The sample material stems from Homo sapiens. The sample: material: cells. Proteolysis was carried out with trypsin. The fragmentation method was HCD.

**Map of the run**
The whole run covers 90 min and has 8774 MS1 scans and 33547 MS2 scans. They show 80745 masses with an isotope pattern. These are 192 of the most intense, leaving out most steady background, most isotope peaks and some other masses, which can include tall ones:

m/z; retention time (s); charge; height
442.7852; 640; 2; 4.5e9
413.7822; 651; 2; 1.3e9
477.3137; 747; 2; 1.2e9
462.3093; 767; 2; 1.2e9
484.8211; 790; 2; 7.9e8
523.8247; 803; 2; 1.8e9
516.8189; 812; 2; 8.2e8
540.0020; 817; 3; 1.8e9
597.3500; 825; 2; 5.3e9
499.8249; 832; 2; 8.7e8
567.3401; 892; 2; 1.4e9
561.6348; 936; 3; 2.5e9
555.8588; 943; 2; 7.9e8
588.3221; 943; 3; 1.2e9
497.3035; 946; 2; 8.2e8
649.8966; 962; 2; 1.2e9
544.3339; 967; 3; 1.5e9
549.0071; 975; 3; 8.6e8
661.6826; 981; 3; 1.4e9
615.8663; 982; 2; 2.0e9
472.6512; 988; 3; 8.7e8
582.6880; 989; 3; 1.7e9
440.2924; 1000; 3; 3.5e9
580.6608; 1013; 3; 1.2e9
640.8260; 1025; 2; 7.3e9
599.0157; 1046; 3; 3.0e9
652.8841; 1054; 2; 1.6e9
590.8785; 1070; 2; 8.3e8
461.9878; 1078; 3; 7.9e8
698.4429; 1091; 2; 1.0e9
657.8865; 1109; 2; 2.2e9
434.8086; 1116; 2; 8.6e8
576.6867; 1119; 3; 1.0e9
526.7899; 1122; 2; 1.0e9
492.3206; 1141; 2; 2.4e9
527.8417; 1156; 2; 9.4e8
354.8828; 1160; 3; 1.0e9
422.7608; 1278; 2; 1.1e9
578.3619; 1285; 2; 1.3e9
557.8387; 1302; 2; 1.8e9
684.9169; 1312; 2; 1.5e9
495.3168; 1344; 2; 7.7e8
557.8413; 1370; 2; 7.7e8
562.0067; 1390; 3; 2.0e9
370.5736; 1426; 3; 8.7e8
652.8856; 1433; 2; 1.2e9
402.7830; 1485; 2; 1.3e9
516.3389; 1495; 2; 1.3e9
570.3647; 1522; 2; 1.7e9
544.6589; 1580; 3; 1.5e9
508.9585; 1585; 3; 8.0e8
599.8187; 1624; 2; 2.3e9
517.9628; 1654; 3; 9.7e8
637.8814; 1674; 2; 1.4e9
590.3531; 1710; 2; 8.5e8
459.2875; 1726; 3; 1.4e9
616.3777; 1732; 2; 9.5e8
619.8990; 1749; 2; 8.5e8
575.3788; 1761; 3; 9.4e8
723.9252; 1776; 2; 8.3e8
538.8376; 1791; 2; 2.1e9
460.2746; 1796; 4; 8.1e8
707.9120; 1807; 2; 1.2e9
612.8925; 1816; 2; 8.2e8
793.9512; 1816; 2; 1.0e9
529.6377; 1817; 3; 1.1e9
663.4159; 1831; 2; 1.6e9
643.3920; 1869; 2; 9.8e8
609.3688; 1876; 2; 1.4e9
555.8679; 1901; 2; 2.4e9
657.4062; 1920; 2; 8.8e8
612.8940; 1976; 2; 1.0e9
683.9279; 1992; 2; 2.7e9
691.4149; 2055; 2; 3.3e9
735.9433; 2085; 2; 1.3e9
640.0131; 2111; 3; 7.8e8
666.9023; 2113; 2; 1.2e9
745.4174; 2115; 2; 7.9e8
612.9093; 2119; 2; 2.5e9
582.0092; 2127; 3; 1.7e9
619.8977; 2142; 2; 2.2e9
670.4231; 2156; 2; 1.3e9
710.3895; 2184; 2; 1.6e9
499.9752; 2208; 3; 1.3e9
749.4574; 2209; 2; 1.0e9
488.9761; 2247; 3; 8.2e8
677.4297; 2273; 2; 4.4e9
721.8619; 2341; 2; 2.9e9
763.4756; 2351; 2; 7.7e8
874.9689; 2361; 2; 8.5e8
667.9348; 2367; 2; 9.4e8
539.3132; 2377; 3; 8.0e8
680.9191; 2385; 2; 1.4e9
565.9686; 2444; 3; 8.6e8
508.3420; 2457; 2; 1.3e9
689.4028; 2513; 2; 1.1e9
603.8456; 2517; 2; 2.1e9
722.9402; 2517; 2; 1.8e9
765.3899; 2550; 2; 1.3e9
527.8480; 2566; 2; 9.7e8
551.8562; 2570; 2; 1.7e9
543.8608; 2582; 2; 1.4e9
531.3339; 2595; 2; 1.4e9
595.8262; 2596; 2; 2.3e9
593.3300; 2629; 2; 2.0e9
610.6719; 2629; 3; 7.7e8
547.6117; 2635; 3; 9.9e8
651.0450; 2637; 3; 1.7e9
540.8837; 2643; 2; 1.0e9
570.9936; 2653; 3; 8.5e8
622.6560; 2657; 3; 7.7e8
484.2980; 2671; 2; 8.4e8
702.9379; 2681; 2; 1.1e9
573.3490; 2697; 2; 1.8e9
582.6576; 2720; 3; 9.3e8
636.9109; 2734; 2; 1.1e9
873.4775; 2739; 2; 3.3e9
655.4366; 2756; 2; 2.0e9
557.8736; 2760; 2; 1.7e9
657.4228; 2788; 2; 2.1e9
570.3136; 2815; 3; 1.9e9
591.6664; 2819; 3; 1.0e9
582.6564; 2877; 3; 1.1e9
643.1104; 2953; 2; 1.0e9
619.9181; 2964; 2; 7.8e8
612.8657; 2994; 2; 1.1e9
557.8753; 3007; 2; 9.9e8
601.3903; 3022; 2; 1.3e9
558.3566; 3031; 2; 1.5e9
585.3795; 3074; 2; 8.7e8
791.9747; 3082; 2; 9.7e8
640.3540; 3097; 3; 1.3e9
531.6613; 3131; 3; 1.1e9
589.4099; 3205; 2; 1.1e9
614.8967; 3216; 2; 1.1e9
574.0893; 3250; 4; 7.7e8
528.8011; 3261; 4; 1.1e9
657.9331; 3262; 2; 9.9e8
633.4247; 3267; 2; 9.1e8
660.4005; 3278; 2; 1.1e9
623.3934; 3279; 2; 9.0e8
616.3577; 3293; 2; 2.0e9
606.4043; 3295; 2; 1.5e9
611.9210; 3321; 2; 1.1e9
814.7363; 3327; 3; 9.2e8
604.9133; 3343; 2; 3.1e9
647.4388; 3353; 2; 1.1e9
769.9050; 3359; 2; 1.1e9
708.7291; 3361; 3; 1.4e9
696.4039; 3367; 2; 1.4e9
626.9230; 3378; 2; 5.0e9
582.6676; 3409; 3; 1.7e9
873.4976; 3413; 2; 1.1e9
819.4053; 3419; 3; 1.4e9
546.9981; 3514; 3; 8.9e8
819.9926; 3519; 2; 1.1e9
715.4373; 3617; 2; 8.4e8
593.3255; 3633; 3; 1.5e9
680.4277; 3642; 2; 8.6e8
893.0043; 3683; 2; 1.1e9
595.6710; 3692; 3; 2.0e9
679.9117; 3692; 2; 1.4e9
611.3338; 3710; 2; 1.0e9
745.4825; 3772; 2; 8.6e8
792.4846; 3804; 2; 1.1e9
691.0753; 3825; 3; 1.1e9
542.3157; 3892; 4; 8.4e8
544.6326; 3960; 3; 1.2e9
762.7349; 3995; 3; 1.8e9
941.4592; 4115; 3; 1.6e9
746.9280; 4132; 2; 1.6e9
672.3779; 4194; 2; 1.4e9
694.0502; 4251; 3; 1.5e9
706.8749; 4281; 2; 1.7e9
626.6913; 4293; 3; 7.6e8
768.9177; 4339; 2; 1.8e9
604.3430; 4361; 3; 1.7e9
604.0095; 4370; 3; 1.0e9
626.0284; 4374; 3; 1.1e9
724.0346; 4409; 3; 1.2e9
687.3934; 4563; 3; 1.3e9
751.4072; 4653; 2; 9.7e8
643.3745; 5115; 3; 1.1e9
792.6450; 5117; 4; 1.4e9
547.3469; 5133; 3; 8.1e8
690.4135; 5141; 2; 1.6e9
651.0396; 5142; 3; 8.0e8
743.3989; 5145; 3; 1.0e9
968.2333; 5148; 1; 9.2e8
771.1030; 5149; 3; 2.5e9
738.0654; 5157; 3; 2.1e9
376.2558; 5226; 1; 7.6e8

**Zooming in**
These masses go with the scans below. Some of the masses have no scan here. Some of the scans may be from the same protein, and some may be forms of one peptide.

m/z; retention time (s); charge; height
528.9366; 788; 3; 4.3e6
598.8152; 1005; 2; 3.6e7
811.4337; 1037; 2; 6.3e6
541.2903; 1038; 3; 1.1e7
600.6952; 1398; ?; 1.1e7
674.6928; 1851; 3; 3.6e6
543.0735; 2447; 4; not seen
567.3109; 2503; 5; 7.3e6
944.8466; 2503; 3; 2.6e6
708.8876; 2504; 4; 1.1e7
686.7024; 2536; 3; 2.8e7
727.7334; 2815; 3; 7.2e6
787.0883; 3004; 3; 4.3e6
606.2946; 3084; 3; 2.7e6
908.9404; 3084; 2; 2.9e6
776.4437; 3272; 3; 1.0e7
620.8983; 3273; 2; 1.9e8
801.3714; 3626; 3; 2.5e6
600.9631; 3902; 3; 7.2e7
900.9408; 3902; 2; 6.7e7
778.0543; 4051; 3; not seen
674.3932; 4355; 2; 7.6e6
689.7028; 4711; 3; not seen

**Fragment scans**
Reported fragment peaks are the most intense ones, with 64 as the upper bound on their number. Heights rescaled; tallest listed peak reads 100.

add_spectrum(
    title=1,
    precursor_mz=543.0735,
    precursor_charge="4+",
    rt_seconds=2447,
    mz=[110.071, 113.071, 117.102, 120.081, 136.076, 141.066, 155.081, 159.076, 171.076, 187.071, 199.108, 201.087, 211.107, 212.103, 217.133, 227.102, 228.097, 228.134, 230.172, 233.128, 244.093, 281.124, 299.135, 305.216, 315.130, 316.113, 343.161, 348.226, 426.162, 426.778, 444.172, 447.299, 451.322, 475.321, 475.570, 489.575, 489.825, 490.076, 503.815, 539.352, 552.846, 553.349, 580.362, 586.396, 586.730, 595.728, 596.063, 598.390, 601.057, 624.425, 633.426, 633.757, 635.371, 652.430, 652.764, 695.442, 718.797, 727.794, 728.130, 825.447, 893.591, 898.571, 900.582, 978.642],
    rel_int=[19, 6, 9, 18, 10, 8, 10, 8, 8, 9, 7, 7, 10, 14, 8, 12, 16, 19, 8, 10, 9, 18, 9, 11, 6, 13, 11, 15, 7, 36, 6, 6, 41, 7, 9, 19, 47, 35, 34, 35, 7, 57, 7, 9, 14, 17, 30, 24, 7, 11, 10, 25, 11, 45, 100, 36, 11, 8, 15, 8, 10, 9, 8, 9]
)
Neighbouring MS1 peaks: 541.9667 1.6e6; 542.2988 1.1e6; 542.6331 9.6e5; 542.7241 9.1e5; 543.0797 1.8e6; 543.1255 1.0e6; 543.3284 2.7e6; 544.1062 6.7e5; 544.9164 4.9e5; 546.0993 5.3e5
Leading candidate: [TMTpro]-K[TMTpro]DPGVPNSAPFK[TMTpro] (prob. 90%)
Source protein: Guanine nucleotide-binding protein-like 3 (GNL3, Q9BVP2)
Identified fragments: 451.322 = y1, 598.390 = y2, 695.442 = y3, 348.226 = y3^2, 426.778 = b2^2, 503.815 = b4^2, 553.349 = b5^2, 281.124 = PNS-H2O internal, 299.135 = PNS internal, 120.081 = imm. F, 305.216 = intact tag

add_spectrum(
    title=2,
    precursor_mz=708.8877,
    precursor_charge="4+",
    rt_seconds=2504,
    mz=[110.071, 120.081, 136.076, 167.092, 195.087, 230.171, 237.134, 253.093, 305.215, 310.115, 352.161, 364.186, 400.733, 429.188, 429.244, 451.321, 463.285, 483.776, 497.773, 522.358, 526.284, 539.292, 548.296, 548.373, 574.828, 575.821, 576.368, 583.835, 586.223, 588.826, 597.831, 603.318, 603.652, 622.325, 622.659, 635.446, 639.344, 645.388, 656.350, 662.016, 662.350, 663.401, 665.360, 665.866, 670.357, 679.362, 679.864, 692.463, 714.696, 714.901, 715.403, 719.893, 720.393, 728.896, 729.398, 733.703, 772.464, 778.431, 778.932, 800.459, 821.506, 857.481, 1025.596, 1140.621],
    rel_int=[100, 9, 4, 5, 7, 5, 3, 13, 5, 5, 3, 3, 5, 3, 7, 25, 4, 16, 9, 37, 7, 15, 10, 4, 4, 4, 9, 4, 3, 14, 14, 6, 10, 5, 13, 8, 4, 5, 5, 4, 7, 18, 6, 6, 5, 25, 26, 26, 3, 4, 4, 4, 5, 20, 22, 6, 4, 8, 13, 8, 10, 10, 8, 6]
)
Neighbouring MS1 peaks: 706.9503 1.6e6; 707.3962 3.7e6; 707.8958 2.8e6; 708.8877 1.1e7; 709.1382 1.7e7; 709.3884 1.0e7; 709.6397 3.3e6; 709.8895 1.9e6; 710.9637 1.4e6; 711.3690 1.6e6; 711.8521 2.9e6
Leading candidate: [TMTpro]-TGISHGHTVYVVHDGFEGLAK[TMTpro] (prob. 99%)
Source protein: ATP-dependent 6-phosphofructokinase, liver type (PFKL, P17858)
Identified fragments: 451.321 = y1, 522.358 = y2, 635.446 = y3, 692.463 = y4, 821.506 = y5, 1025.596 = y7, 1140.621 = y8, 639.344 = y9^2, 463.285 = b2, 576.368 = b3, 663.401 = b4, 800.459 = b5, 400.733 = b5^2, 857.481 = b6, 429.244 = b6^2, 497.773 = b7^2, 548.296 = b8^2, 597.831 = b9^2, 679.362 = b10^2, 728.896 = b11^2, 778.431 = b12^2, 603.318 = b14^3, 622.325 = b15^3, 645.388 = b4-H2O, 539.292 = b8-H2O^2, 588.826 = b9-H2O^2, 670.357 = b10-H2O^2, 719.893 = b11-H2O^2, 548.373 = a3, 772.464 = a5, 167.092 = HG-CO internal, 195.087 = HG internal, 237.134 = VH internal, 253.093 = HD internal, 310.115 = HDG internal, 352.161 = VHD internal, 364.186 = TVY internal, 110.071 = imm. H, 120.081 = imm. F, 136.076 = imm. Y, 305.215 = intact tag, 603.652 = b14^3 iso1, 679.864 = b10^2 iso1, 720.393 = b11-H2O^2 iso1, 729.398 = b11^2 iso1, 778.932 = b12^2 iso1

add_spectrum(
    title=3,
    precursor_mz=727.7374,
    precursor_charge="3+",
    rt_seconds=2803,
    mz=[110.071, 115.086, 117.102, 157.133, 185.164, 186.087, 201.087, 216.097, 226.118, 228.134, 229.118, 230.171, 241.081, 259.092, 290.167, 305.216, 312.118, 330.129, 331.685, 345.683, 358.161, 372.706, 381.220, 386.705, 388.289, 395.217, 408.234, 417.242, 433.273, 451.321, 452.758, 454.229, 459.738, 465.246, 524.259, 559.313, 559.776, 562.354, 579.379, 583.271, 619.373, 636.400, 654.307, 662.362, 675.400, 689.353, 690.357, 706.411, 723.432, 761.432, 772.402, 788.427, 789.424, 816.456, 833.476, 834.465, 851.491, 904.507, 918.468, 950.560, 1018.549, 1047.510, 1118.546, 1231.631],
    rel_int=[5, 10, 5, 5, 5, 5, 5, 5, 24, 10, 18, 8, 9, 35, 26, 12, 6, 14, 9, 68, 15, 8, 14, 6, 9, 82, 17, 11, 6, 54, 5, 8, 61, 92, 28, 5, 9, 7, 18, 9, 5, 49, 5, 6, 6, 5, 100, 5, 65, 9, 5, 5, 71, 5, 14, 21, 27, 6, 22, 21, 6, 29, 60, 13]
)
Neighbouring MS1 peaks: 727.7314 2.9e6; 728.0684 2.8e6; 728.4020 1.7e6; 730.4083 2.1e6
Leading candidate: [TMTpro]-C[Carbamidomethyl]PQVEEAIVQSGQK[TMTpro] (prob. 90%)
Source protein: Guanine nucleotide-binding protein-like 3 (GNL3, Q9BVP2)
Identified fragments: 451.321 = y1, 579.379 = y2, 636.400 = y3, 723.432 = y4, 851.491 = y5, 950.560 = y6, 465.246 = b1, 690.357 = b3, 789.424 = b4, 918.468 = b5, 1047.510 = b6, 1118.546 = b7, 1231.631 = b8, 562.354 = y2-NH3, 619.373 = y3-NH3, 706.411 = y4-NH3, 833.476 = y5-H2O, 834.465 = y5-NH3, 417.242 = y5-H2O^2, 772.402 = b4-NH3, 662.362 = a3, 761.432 = a4, 186.087 = GQ internal, 201.087 = EA internal, 216.097 = QS internal, 226.118 = PQ internal, 228.134 = QV internal, 229.118 = VE internal, 241.081 = EE-H2O internal, 259.092 = EE internal, 312.118 = EEA-H2O internal, 330.129 = EEA internal, 358.161 = VEE internal, 454.229 = PQVE internal, 583.271 = PQVEE internal, 654.307 = PQVEEA internal, 305.216 = intact tag

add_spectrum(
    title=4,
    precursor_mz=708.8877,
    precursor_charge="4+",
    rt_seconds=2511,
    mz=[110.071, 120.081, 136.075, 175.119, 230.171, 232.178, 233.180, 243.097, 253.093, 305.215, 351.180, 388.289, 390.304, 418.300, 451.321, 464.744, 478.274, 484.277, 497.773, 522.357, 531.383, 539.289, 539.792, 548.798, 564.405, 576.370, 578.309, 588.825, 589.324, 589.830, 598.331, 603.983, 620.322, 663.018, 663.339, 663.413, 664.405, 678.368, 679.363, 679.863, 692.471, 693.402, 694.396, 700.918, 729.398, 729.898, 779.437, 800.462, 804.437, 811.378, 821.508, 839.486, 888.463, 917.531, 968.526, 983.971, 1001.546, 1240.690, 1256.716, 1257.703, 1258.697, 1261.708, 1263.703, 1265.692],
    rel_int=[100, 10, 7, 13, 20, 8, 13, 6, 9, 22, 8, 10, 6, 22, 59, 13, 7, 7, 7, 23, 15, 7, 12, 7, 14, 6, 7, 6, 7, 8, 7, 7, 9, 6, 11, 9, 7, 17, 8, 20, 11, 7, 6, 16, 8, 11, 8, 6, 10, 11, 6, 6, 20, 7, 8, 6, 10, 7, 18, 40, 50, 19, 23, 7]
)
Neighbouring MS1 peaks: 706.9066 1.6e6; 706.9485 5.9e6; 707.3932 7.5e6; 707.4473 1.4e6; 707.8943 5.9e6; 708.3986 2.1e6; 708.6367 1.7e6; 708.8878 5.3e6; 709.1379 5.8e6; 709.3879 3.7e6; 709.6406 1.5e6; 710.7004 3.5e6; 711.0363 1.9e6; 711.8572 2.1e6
The same precursor as scan 2 and at about the same time. Shared peaks include scan 2's b3, b5, b7^2, b10^2, y1, y2, y4 and y5.
Leading candidate: [TMTpro]-TGISHGHTVYVVHDGFEGLAK[TMTpro] (prob. 90%)
Source protein: ATP-dependent 6-phosphofructokinase, liver type (PFKL, P17858)
Identified fragments: 451.321 = y1, 522.357 = y2, 692.471 = y4, 821.508 = y5, 678.368 = y16^3, 576.370 = b3, 800.462 = b5, 497.773 = b7^2, 679.363 = b10^2, 729.398 = y11-H2O^2, 729.898 = y11-NH3^2, 839.486 = b6-H2O, 539.289 = b8-H2O^2, 588.825 = b9-H2O^2, 110.071 = imm. H, 120.081 = imm. F, 136.075 = imm. Y, 305.215 = intact tag, 589.324 = b9-H2O^2 iso1, 589.830 = b9-H2O^2 iso2

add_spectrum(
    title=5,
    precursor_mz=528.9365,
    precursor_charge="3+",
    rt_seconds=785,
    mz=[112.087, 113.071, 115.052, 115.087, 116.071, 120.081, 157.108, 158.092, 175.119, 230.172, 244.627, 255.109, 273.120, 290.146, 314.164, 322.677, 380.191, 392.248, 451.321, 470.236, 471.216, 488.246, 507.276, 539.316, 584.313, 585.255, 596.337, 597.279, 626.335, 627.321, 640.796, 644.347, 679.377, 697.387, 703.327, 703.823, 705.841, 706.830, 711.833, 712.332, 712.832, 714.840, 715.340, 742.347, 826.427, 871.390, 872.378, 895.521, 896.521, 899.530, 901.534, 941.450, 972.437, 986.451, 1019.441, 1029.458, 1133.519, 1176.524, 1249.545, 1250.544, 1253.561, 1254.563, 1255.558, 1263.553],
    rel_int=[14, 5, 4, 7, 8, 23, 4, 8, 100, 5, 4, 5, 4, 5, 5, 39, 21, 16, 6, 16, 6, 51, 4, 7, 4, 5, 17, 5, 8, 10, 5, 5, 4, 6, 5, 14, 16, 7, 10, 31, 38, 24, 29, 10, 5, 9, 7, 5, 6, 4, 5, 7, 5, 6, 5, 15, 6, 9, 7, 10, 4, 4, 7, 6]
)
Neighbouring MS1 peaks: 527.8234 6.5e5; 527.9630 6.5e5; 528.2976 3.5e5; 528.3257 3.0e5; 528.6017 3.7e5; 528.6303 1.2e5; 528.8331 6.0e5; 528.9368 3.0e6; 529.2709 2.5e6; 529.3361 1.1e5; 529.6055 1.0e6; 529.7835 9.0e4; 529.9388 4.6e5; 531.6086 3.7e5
Leading candidate: [TMTpro]-SFGTEDRPTDR (prob. 99%)
Source protein: Protein LSM14 homolog B (LSM14B, Q9BX40) (or a close relative)
Identified fragments: 175.119 = y1, 290.146 = y2, 488.246 = y4, 244.627 = y4^2, 644.347 = y5, 322.677 = y5^2, 380.191 = y6^2, 597.279 = y10^2, 392.248 = b1, 539.316 = b2, 596.337 = b3, 697.387 = b4, 826.427 = b5, 941.450 = b6, 705.841 = b10^2, 157.108 = y1-H2O, 158.092 = y1-NH3, 273.120 = y2-NH3, 470.236 = y4-H2O, 471.216 = y4-NH3, 626.335 = y5-H2O, 627.321 = y5-NH3, 314.164 = y5-NH3^2, 742.347 = y6-NH3, 871.390 = y7-NH3, 972.437 = y8-NH3, 1029.458 = y9-NH3, 1176.524 = y10-NH3, 679.377 = b4-H2O, 112.087 = imm. R-NH3, 120.081 = imm. F

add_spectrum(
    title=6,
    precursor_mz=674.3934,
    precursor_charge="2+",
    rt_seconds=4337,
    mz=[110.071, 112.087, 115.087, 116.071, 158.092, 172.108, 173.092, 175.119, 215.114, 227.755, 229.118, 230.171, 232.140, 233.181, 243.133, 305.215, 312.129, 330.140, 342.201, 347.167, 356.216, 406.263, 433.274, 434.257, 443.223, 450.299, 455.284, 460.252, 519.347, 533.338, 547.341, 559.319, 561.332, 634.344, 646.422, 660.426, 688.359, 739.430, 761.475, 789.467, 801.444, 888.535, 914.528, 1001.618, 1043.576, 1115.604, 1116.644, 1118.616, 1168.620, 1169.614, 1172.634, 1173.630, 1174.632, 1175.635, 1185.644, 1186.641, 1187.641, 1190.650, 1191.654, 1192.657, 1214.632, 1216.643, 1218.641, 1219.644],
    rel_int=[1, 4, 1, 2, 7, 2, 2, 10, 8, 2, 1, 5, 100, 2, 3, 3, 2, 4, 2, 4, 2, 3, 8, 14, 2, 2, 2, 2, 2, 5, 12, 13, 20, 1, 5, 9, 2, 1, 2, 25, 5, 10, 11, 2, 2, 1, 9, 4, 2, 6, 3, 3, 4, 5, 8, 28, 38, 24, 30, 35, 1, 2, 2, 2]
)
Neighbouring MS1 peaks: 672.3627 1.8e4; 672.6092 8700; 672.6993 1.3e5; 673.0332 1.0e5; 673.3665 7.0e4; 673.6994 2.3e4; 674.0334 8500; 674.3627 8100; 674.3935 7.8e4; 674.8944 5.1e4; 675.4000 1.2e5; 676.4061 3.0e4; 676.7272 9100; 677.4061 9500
Leading candidate: [TMTpro]-EILEVLDGR (prob. 99%)
Source protein: Coiled-coil and C2 domain-containing protein 1A (CC2D1A, Q6P1N0)
Identified fragments: 175.119 = y1, 232.140 = y2, 347.167 = y3, 460.252 = y4, 559.319 = y5, 688.359 = y6, 801.444 = y7, 914.528 = y8, 434.257 = b1, 547.341 = b2, 660.426 = b3, 789.467 = b4, 888.535 = b5, 1001.618 = b6, 1116.644 = b7, 158.092 = y1-NH3, 215.114 = y2-NH3, 330.140 = y3-NH3, 443.223 = y4-NH3, 406.263 = a1, 519.347 = a2, 761.475 = a4, 229.118 = EV internal, 243.133 = LE internal, 342.201 = LEV internal, 356.216 = ILE internal, 455.284 = ILEV internal, 112.087 = imm. R-NH3, 305.215 = intact tag

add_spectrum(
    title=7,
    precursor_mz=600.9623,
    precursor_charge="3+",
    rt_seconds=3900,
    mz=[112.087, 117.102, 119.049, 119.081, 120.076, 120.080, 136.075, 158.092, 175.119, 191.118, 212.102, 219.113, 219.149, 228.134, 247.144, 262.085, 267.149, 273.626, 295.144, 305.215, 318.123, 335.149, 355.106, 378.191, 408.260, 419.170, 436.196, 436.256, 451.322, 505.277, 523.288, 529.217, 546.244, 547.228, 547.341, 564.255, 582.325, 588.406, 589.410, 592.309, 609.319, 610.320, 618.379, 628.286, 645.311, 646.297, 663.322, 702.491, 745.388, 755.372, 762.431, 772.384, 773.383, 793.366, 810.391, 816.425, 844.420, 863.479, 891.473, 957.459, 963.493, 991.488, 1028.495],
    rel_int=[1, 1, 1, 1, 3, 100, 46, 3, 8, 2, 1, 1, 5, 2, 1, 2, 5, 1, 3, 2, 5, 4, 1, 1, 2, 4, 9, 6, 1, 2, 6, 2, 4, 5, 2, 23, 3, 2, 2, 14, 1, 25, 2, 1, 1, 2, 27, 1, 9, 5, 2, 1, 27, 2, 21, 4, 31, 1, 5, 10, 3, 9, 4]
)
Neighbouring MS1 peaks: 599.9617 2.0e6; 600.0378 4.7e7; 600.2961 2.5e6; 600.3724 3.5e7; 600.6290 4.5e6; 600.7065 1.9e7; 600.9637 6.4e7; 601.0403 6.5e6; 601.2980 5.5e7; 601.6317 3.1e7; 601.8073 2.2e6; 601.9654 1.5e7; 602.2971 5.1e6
Leading candidate: [TMTpro]-MSSYAFFVQTC[Carbamidomethyl]R (prob. 99%)
Source protein: High mobility group protein B1 (HMGB1, P09429) (or a close relative)
Identified fragments: 175.119 = y1, 335.149 = y2, 436.196 = y3, 564.255 = y4, 663.322 = y5, 810.391 = y6, 957.459 = y7, 1028.495 = y8, 436.256 = b1, 523.288 = b2, 610.320 = b3, 773.383 = b4, 844.420 = b5, 991.488 = b6, 158.092 = y1-NH3, 318.123 = y2-NH3, 419.170 = y3-NH3, 546.244 = y4-H2O, 547.228 = y4-NH3, 273.626 = y4-H2O^2, 645.311 = y5-H2O, 646.297 = y5-NH3, 793.366 = y6-NH3, 505.277 = b2-H2O, 592.309 = b3-H2O, 755.372 = b4-H2O, 408.260 = a1, 582.325 = a3, 745.388 = a4, 816.425 = a5, 963.493 = a6, 191.118 = AF-CO internal, 219.113 = AF internal, 219.149 = FV-CO internal, 228.134 = VQ internal, 247.144 = FV internal, 262.085 = TC[Carbamidomethyl] internal, 267.149 = FF-CO internal, 295.144 = FF internal, 112.087 = imm. R-NH3, 120.080 = imm. F, 136.075 = imm. Y, 305.215 = intact tag

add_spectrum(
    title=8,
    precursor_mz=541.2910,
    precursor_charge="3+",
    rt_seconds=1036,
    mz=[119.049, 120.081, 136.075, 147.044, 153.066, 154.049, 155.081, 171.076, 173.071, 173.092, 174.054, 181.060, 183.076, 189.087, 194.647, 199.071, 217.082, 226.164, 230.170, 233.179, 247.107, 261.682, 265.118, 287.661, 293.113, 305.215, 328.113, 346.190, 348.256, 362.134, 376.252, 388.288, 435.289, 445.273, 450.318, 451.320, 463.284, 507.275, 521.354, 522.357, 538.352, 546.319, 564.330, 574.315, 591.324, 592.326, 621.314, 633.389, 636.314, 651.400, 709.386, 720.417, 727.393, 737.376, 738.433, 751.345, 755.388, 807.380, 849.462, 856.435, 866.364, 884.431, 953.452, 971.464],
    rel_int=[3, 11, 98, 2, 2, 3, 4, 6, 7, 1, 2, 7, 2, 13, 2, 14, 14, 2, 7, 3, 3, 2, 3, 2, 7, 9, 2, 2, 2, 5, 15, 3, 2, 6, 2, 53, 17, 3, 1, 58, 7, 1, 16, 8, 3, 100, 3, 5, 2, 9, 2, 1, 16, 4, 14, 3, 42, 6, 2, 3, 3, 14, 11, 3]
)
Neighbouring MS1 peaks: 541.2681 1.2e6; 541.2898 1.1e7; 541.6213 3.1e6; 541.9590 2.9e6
Leading candidate: [TMTpro]-ASEYESEAK[TMTpro] (prob. 99%)
Source protein: HAUS augmin-like complex subunit 1 (HAUS1, Q96CS2)
Identified fragments: 451.320 = y1, 226.164 = y1^2, 522.357 = y2, 261.682 = y2^2, 651.400 = y3, 738.433 = y4, 376.252 = b1, 463.284 = b2, 592.326 = b3, 755.388 = b4, 884.431 = b5, 971.464 = b6, 633.389 = y3-H2O, 720.417 = y4-H2O, 849.462 = y5-H2O, 445.273 = b2-H2O, 574.315 = b3-H2O, 737.376 = b4-H2O, 953.452 = b6-H2O, 348.256 = a1, 435.289 = a2, 564.330 = a3, 727.393 = a4, 856.435 = a5, 189.087 = SE-CO internal, 199.071 = SE-H2O internal, 217.082 = SE internal, 265.118 = EY-CO internal, 293.113 = EY internal, 136.075 = imm. Y, 305.215 = intact tag

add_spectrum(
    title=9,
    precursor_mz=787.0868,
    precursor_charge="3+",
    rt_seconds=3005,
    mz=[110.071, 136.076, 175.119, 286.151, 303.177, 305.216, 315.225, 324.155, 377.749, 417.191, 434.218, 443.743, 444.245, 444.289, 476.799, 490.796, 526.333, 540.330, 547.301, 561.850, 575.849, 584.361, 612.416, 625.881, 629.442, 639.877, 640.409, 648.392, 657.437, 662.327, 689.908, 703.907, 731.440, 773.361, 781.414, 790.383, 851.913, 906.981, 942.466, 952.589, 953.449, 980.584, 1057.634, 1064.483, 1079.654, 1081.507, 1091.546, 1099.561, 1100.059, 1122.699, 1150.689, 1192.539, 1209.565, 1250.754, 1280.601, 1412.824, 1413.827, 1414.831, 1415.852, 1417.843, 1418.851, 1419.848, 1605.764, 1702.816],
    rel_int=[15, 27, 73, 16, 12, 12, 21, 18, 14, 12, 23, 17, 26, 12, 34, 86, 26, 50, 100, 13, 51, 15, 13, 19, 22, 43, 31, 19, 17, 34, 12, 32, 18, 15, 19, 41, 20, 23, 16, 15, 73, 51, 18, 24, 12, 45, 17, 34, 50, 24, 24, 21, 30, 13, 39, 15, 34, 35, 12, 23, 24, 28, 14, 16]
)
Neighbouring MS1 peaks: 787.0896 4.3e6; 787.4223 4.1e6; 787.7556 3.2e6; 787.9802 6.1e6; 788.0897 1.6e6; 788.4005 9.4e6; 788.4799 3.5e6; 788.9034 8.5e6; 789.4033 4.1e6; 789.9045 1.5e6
Leading candidate: [TMTpro]-RPVPPEVAQQYQDIMQR (prob. 99%)
Source protein: Coiled-coil and C2 domain-containing protein 1A (CC2D1A, Q6P1N0)
Identified fragments: 175.119 = y1, 303.177 = y2, 434.218 = y3, 547.301 = y4, 662.327 = y5, 790.383 = y6, 953.449 = y7, 1081.507 = y8, 1209.565 = y9, 1280.601 = y10, 1605.764 = y13, 1702.816 = y14, 851.913 = y14^2, 657.437 = b3, 377.749 = b4^2, 980.584 = b6, 490.796 = b6^2, 1079.654 = b7, 540.330 = b7^2, 1150.689 = b8, 575.849 = b8^2, 639.877 = b9^2, 703.907 = b10^2, 906.981 = b13^2, 286.151 = y2-NH3, 417.191 = y3-NH3, 773.361 = y6-NH3, 1064.483 = y8-NH3, 1192.539 = y9-NH3, 640.409 = b3-NH3, 629.442 = a3, 952.589 = a6, 1122.699 = a8, 781.414 = p-NH3^3, 324.155 = PPE internal, 136.076 = imm. Y, 305.216 = intact tag

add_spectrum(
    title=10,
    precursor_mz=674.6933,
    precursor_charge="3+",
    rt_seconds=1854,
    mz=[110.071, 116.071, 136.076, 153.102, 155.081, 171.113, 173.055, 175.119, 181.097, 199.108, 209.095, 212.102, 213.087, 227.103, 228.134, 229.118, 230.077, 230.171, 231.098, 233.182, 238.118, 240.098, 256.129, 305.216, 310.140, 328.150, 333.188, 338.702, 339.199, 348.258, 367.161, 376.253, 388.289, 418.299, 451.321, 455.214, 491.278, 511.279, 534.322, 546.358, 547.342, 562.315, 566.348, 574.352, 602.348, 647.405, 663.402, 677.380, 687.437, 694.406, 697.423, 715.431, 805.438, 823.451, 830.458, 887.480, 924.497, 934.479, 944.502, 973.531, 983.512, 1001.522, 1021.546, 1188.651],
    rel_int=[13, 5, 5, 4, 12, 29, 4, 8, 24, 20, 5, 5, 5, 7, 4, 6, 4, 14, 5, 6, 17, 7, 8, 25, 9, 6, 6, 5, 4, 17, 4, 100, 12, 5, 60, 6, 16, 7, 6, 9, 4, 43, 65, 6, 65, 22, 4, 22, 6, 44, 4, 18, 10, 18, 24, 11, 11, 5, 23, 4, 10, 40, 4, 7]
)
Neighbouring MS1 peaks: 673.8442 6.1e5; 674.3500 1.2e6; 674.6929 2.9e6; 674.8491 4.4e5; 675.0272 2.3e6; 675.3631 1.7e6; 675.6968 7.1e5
Leading candidate: [TMTpro]-APELDGGGPTEQDK[TMTpro] (prob. 99%)
Source protein: Ral GTPase-activating protein subunit alpha-2 (RALGAPA2, Q2PPJ7)
Identified fragments: 451.321 = y1, 566.348 = y2, 694.406 = y3, 823.451 = y4, 924.497 = y5, 1021.546 = y6, 511.279 = y6^2, 376.253 = b1, 602.348 = b3, 715.431 = b4, 830.458 = b5, 887.480 = b6, 944.502 = b7, 1001.522 = b8, 677.380 = y3-NH3, 338.702 = y3-H2O^2, 805.438 = y4-H2O, 697.423 = b4-H2O, 983.512 = b8-H2O, 348.258 = a1, 574.352 = a3, 687.437 = a4, 973.531 = a8, 155.081 = GP internal, 171.113 = PT-CO internal, 173.055 = DG internal, 181.097 = PT-H2O internal, 199.108 = PT internal, 212.102 = GGP internal, 213.087 = TE-H2O internal, 227.103 = PE internal, 229.118 = LD internal, 230.077 = DGG internal, 231.098 = TE internal, 238.118 = GPT-H2O internal, 256.129 = GPT internal, 310.140 = PTE-H2O internal, 328.150 = PTE internal, 455.214 = PELD internal, 305.216 = intact tag

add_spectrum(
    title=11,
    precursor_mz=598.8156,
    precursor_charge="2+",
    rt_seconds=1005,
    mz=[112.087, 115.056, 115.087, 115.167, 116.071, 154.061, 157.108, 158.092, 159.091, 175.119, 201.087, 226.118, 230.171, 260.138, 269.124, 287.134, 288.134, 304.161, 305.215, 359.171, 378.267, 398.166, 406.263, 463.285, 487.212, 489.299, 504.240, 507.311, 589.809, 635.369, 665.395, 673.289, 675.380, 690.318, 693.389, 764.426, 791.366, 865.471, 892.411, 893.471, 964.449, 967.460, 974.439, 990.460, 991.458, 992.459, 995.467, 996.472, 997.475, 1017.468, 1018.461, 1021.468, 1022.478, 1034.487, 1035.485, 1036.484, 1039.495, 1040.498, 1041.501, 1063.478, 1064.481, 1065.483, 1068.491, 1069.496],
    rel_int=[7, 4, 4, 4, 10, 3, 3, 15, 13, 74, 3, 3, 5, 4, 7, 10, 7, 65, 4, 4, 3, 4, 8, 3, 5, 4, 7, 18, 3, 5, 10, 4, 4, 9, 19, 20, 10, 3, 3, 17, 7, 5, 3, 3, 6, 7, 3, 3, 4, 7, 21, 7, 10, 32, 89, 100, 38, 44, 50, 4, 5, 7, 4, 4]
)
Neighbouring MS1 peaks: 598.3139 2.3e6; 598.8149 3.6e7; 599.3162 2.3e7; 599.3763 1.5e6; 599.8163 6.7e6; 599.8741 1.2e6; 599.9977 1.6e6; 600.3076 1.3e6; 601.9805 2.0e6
Leading candidate: [TMTpro]-TTWAEER (prob. 99%)
Source protein: Protein LSM14 homolog B (LSM14B, Q9BX40)
Identified fragments: 175.119 = y1, 304.161 = y2, 504.240 = y4, 690.318 = y5, 791.366 = y6, 406.263 = b1, 507.311 = b2, 693.389 = b3, 764.426 = b4, 893.471 = b5, 157.108 = y1-H2O, 158.092 = y1-NH3, 287.134 = y2-NH3, 487.212 = y4-NH3, 673.289 = y5-NH3, 489.299 = b2-H2O, 675.380 = b3-H2O, 378.267 = a1, 665.395 = a3, 865.471 = a5, 589.809 = p-H2O^2, 359.171 = TWA internal, 112.087 = imm. R-NH3, 159.091 = imm. W, 305.215 = intact tag

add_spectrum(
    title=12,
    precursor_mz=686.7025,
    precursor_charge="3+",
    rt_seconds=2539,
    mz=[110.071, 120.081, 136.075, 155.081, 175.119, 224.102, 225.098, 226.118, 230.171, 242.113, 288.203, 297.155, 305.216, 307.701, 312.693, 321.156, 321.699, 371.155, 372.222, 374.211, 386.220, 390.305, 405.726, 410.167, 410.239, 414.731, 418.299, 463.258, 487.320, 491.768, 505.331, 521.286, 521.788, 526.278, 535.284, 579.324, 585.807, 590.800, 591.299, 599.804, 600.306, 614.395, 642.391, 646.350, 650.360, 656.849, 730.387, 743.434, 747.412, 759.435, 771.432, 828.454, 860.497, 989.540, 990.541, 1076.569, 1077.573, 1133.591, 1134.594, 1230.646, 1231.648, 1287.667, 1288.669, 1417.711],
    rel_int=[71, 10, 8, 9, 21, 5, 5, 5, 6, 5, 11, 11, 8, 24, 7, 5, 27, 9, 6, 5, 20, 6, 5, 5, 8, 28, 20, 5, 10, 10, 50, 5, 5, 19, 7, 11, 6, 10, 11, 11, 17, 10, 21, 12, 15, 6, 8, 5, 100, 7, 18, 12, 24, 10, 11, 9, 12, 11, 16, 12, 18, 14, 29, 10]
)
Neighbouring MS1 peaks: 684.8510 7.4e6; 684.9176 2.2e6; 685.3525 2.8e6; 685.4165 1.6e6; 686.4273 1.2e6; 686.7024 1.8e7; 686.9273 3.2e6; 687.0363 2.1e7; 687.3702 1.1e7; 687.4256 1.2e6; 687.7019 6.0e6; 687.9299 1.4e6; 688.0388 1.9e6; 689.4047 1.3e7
Leading candidate: [TMTpro]-LSHEGPGSELPAGALYR (prob. 99%)
Source protein: Dynactin subunit 1 (DCTN1, Q14203)
Identified fragments: 175.119 = y1, 579.324 = y5, 650.360 = y6, 747.412 = y7, 374.211 = y7^2, 860.497 = y8, 989.540 = y9, 1076.569 = y10, 1133.591 = y11, 1230.646 = y12, 1287.667 = y13, 418.299 = b1, 505.331 = b2, 642.391 = b3, 321.699 = b3^2, 771.432 = b4, 386.220 = b4^2, 828.454 = b5, 414.731 = b5^2, 463.258 = b6^2, 491.768 = b7^2, 535.284 = b8^2, 599.804 = b9^2, 321.156 = y2-NH3, 730.387 = y7-NH3, 487.320 = b2-H2O, 312.693 = b3-H2O^2, 405.726 = b5-H2O^2, 526.278 = b8-H2O^2, 590.800 = b9-H2O^2, 390.305 = a1, 614.395 = a3, 743.434 = a4, 155.081 = GP internal, 224.102 = PGS-H2O internal, 225.098 = SH internal, 226.118 = PAG internal, 242.113 = PGS internal, 297.155 = PAGA internal, 371.155 = PGSE internal, 410.239 = PAGAL internal, 110.071 = imm. H, 136.075 = imm. Y, 305.216 = intact tag, 591.299 = b9-H2O^2 iso1, 990.541 = y9 iso1, 1231.648 = y12 iso1

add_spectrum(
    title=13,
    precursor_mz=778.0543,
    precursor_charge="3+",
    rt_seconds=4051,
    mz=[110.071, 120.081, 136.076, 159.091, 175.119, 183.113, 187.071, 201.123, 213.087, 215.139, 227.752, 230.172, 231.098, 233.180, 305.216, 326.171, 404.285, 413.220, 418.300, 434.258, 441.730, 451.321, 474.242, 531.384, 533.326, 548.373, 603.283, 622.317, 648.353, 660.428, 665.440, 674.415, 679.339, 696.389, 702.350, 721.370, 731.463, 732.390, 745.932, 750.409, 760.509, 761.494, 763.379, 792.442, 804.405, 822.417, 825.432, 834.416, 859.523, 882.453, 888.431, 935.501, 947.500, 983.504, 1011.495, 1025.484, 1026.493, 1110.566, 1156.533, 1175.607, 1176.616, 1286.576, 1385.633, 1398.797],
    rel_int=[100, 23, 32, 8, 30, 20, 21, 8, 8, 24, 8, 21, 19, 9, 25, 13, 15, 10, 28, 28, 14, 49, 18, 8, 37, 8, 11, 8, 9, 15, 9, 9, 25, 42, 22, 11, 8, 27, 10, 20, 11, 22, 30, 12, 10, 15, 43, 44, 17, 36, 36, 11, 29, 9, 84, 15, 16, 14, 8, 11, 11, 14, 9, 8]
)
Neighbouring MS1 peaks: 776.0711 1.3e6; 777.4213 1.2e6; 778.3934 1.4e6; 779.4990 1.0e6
Leading candidate: [TMTpro]-EVDDALVEMHWVEGQNR with an M+1 precursor (prob. 99%)
Source protein: RNA N(6)-adenosine-methyltransferase METTL16 (METTL16, Q86W50)
Identified fragments: 175.119 = y1, 474.242 = y4, 603.283 = y5, 702.350 = y6, 888.431 = y7, 1025.484 = y8, 1156.533 = y9, 434.258 = b1, 533.326 = b2, 648.353 = b3, 763.379 = b4, 834.416 = b5, 947.500 = b6, 1175.607 = b8, 110.071 = imm. H, 159.091 = imm. W, 305.216 = intact tag, 1026.493 = y8 iso1, 1176.616 = b8 iso1

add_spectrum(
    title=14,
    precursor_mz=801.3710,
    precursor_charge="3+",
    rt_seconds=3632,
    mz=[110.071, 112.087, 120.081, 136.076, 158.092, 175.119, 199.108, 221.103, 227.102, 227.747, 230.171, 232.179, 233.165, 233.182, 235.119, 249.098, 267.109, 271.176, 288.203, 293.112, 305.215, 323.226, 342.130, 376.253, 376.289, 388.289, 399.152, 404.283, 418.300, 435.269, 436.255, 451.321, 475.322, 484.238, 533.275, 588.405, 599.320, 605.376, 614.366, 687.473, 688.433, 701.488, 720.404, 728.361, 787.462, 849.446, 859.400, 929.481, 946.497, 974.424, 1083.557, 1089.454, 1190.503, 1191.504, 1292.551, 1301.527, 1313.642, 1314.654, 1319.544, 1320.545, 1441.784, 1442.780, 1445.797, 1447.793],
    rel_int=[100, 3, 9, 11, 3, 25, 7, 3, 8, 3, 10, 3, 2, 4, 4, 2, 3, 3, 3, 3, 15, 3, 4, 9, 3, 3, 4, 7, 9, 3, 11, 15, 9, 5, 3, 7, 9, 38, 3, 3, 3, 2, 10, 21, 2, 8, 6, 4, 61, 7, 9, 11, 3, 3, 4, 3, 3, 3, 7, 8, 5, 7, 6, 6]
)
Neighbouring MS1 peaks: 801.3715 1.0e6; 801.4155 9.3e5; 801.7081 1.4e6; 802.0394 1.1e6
Leading candidate: [TMTpro]-MYEMDDTEHPEDGIFIR (prob. 99%)
Source protein: Mitotic checkpoint protein BUB3 (BUB3, O43684)
Identified fragments: 175.119 = y1, 288.203 = y2, 435.269 = y3, 605.376 = y5, 720.404 = y6, 849.446 = y7, 946.497 = y8, 1083.557 = y9, 1313.642 = y11, 436.255 = b1, 599.320 = b2, 728.361 = b3, 859.400 = b4, 974.424 = b5, 1089.454 = b6, 1190.503 = b7, 1319.544 = b8, 158.092 = y1-NH3, 271.176 = y2-NH3, 533.275 = y9-H2O^2, 1301.527 = b8-H2O, 199.108 = PE-CO internal, 227.102 = PE internal, 235.119 = HP internal, 249.098 = EH-H2O internal, 267.109 = EH internal, 293.112 = YE internal, 342.130 = PED internal, 399.152 = PEDG internal, 110.071 = imm. H, 112.087 = imm. R-NH3, 120.081 = imm. F, 136.076 = imm. Y, 305.215 = intact tag, 1191.504 = b7 iso1, 1314.654 = y11 iso1, 1320.545 = b8 iso1

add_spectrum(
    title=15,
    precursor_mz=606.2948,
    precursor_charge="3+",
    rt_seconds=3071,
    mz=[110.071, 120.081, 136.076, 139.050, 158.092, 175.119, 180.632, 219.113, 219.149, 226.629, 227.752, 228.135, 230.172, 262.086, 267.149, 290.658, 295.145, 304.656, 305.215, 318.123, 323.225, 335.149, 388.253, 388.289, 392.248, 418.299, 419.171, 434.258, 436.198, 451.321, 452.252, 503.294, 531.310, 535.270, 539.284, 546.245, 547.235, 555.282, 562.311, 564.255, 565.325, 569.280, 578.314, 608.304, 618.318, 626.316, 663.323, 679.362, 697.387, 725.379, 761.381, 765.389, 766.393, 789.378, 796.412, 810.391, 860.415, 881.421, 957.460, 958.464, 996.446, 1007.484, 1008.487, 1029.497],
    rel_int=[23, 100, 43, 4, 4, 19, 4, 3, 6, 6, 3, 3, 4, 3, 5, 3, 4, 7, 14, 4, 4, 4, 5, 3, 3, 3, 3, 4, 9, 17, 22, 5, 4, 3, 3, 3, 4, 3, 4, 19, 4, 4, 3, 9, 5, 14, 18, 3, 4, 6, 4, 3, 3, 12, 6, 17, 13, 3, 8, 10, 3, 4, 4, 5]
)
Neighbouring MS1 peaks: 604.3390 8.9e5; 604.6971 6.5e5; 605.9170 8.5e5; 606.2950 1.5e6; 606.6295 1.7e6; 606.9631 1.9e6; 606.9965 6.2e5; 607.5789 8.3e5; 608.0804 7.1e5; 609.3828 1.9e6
Against scan 7, the neutral mass is about 16.00 Da heavier. Recurring here: scan 7's y1, y2, y3, y4, y5, y6 and y7. Moved by the same mass: that scan's b1 to 452.252, b2 to 539.284, b3 to 626.316, b4 to 789.378, b5 to 860.415.
Leading candidate: [TMTpro]-M[Oxidation]SSYAFFVQTC[Carbamidomethyl]R (prob. 99%)
Source protein: High mobility group protein B1 (HMGB1, P09429) (or a close relative)
Identified fragments: 175.119 = y1, 335.149 = y2, 436.198 = y3, 564.255 = y4, 663.323 = y5, 810.391 = y6, 957.460 = y7, 452.252 = b1, 539.284 = b2, 626.316 = b3, 789.378 = b4, 860.415 = b5, 1007.484 = b6, 158.092 = y1-NH3, 318.123 = y2-NH3, 419.171 = y3-NH3, 546.245 = y4-H2O, 547.235 = y4-NH3, 608.304 = b3-H2O, 725.379 = b4-CH4SO, 796.412 = b5-CH4SO, 761.381 = a4, 219.113 = AF internal, 228.135 = VQ internal, 262.086 = TC[Carbamidomethyl] internal, 267.149 = FF-CO internal, 295.145 = FF internal, 120.081 = imm. F, 136.076 = imm. Y, 305.215 = intact tag, 1008.487 = b6 iso1

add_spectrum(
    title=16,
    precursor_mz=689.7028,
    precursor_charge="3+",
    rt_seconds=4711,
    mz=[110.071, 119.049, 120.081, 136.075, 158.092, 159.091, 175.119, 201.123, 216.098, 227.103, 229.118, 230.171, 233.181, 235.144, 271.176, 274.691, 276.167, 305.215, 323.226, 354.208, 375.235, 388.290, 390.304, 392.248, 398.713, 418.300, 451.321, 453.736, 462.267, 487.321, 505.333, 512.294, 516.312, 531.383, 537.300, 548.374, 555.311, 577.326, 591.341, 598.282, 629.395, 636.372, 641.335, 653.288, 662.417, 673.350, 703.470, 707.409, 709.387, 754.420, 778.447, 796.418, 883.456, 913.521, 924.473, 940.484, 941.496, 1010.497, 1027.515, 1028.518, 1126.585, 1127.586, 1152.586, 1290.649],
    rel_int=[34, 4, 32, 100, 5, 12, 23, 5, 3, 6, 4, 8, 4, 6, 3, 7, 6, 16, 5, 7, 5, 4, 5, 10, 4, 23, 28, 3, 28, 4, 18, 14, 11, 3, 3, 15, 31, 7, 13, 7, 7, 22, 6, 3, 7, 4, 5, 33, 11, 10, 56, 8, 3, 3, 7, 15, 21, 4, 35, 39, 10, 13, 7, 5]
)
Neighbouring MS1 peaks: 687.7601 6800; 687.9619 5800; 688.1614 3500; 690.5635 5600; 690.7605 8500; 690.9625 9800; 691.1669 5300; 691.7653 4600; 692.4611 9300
Leading candidate: [TMTpro]-ISMAAYVSGELEHVTR (prob. 99%)
Source protein: ATP-dependent 6-phosphofructokinase, liver type (PFKL, P17858)
Identified fragments: 175.119 = y1, 276.167 = y2, 375.235 = y3, 512.294 = y4, 641.335 = y5, 754.420 = y6, 883.456 = y7, 940.484 = y8, 1027.515 = y9, 1126.585 = y10, 418.300 = b1, 505.333 = b2, 636.372 = b3, 707.409 = b4, 778.447 = b5, 158.092 = y1-NH3, 1010.497 = y9-NH3, 487.321 = b2-H2O, 390.304 = a1, 201.123 = VT internal, 110.071 = imm. H, 136.075 = imm. Y, 305.215 = intact tag, 1028.518 = y9 iso1, 1127.586 = y10 iso1

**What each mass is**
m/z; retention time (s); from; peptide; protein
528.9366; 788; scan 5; [TMTpro]-SFGTEDRPTDR; LSM14B (or a close relative)
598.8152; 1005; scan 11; [TMTpro]-TTWAEER; LSM14B
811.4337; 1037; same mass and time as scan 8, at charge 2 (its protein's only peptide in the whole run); [TMTpro]-ASEYESEAK[TMTpro]; HAUS1 (rests on one peptide)
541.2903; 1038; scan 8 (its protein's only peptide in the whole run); [TMTpro]-ASEYESEAK[TMTpro]; HAUS1 (rests on one peptide)
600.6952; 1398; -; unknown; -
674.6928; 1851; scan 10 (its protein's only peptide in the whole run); [TMTpro]-APELDGGGPTEQDK[TMTpro]; RALGAPA2 (rests on one peptide)
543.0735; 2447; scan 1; [TMTpro]-K[TMTpro]DPGVPNSAPFK[TMTpro]; GNL3
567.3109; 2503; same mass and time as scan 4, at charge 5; [TMTpro]-TGISHGHTVYVVHDGFEGLAK[TMTpro]; PFKL
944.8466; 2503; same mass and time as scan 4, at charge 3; [TMTpro]-TGISHGHTVYVVHDGFEGLAK[TMTpro]; PFKL
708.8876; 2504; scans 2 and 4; [TMTpro]-TGISHGHTVYVVHDGFEGLAK[TMTpro]; PFKL
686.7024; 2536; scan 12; [TMTpro]-LSHEGPGSELPAGALYR; DCTN1
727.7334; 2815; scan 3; [TMTpro]-C[Carbamidomethyl]PQVEEAIVQSGQK[TMTpro]; GNL3
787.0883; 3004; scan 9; [TMTpro]-RPVPPEVAQQYQDIMQR; CC2D1A
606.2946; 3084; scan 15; [TMTpro]-M[Oxidation]SSYAFFVQTC[Carbamidomethyl]R; HMGB1 (or a close relative)
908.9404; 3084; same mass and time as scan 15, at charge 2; [TMTpro]-M[Oxidation]SSYAFFVQTC[Carbamidomethyl]R; HMGB1 (or a close relative)
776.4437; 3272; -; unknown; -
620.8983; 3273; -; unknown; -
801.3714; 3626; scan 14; [TMTpro]-MYEMDDTEHPEDGIFIR; BUB3
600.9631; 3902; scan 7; [TMTpro]-MSSYAFFVQTC[Carbamidomethyl]R; HMGB1 (or a close relative)
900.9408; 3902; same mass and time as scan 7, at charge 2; [TMTpro]-MSSYAFFVQTC[Carbamidomethyl]R; HMGB1 (or a close relative)
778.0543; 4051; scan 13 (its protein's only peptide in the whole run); [TMTpro]-EVDDALVEMHWVEGQNR with an M+1 precursor; METTL16 (rests on one peptide)
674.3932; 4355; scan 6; [TMTpro]-EILEVLDGR; CC2D1A
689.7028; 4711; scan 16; [TMTpro]-ISMAAYVSGELEHVTR; PFKL

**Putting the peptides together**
- Scans 1 and 3: 2 peptides of Guanine nucleotide-binding protein-like 3 (GNL3, Q9BVP2). These scans cover residues 46-57 and 158-171 of its 549 residues.
- Scans 2, 4 and 16: 2 peptides of ATP-dependent 6-phosphofructokinase, liver type (PFKL, P17858). These scans cover residues 424-444 and 756-771 of its 780 residues.
- Scans 5 and 11: 2 peptides of Protein LSM14 homolog B (LSM14B, Q9BX40). These scans cover residues 45-55 and 333-339 of its 385 residues. 1 of the peptides could also come from a close relative.
- Scans 6 and 9: 2 peptides of Coiled-coil and C2 domain-containing protein 1A (CC2D1A, Q6P1N0). These scans cover residues 769-777 and 870-886 of its 951 residues.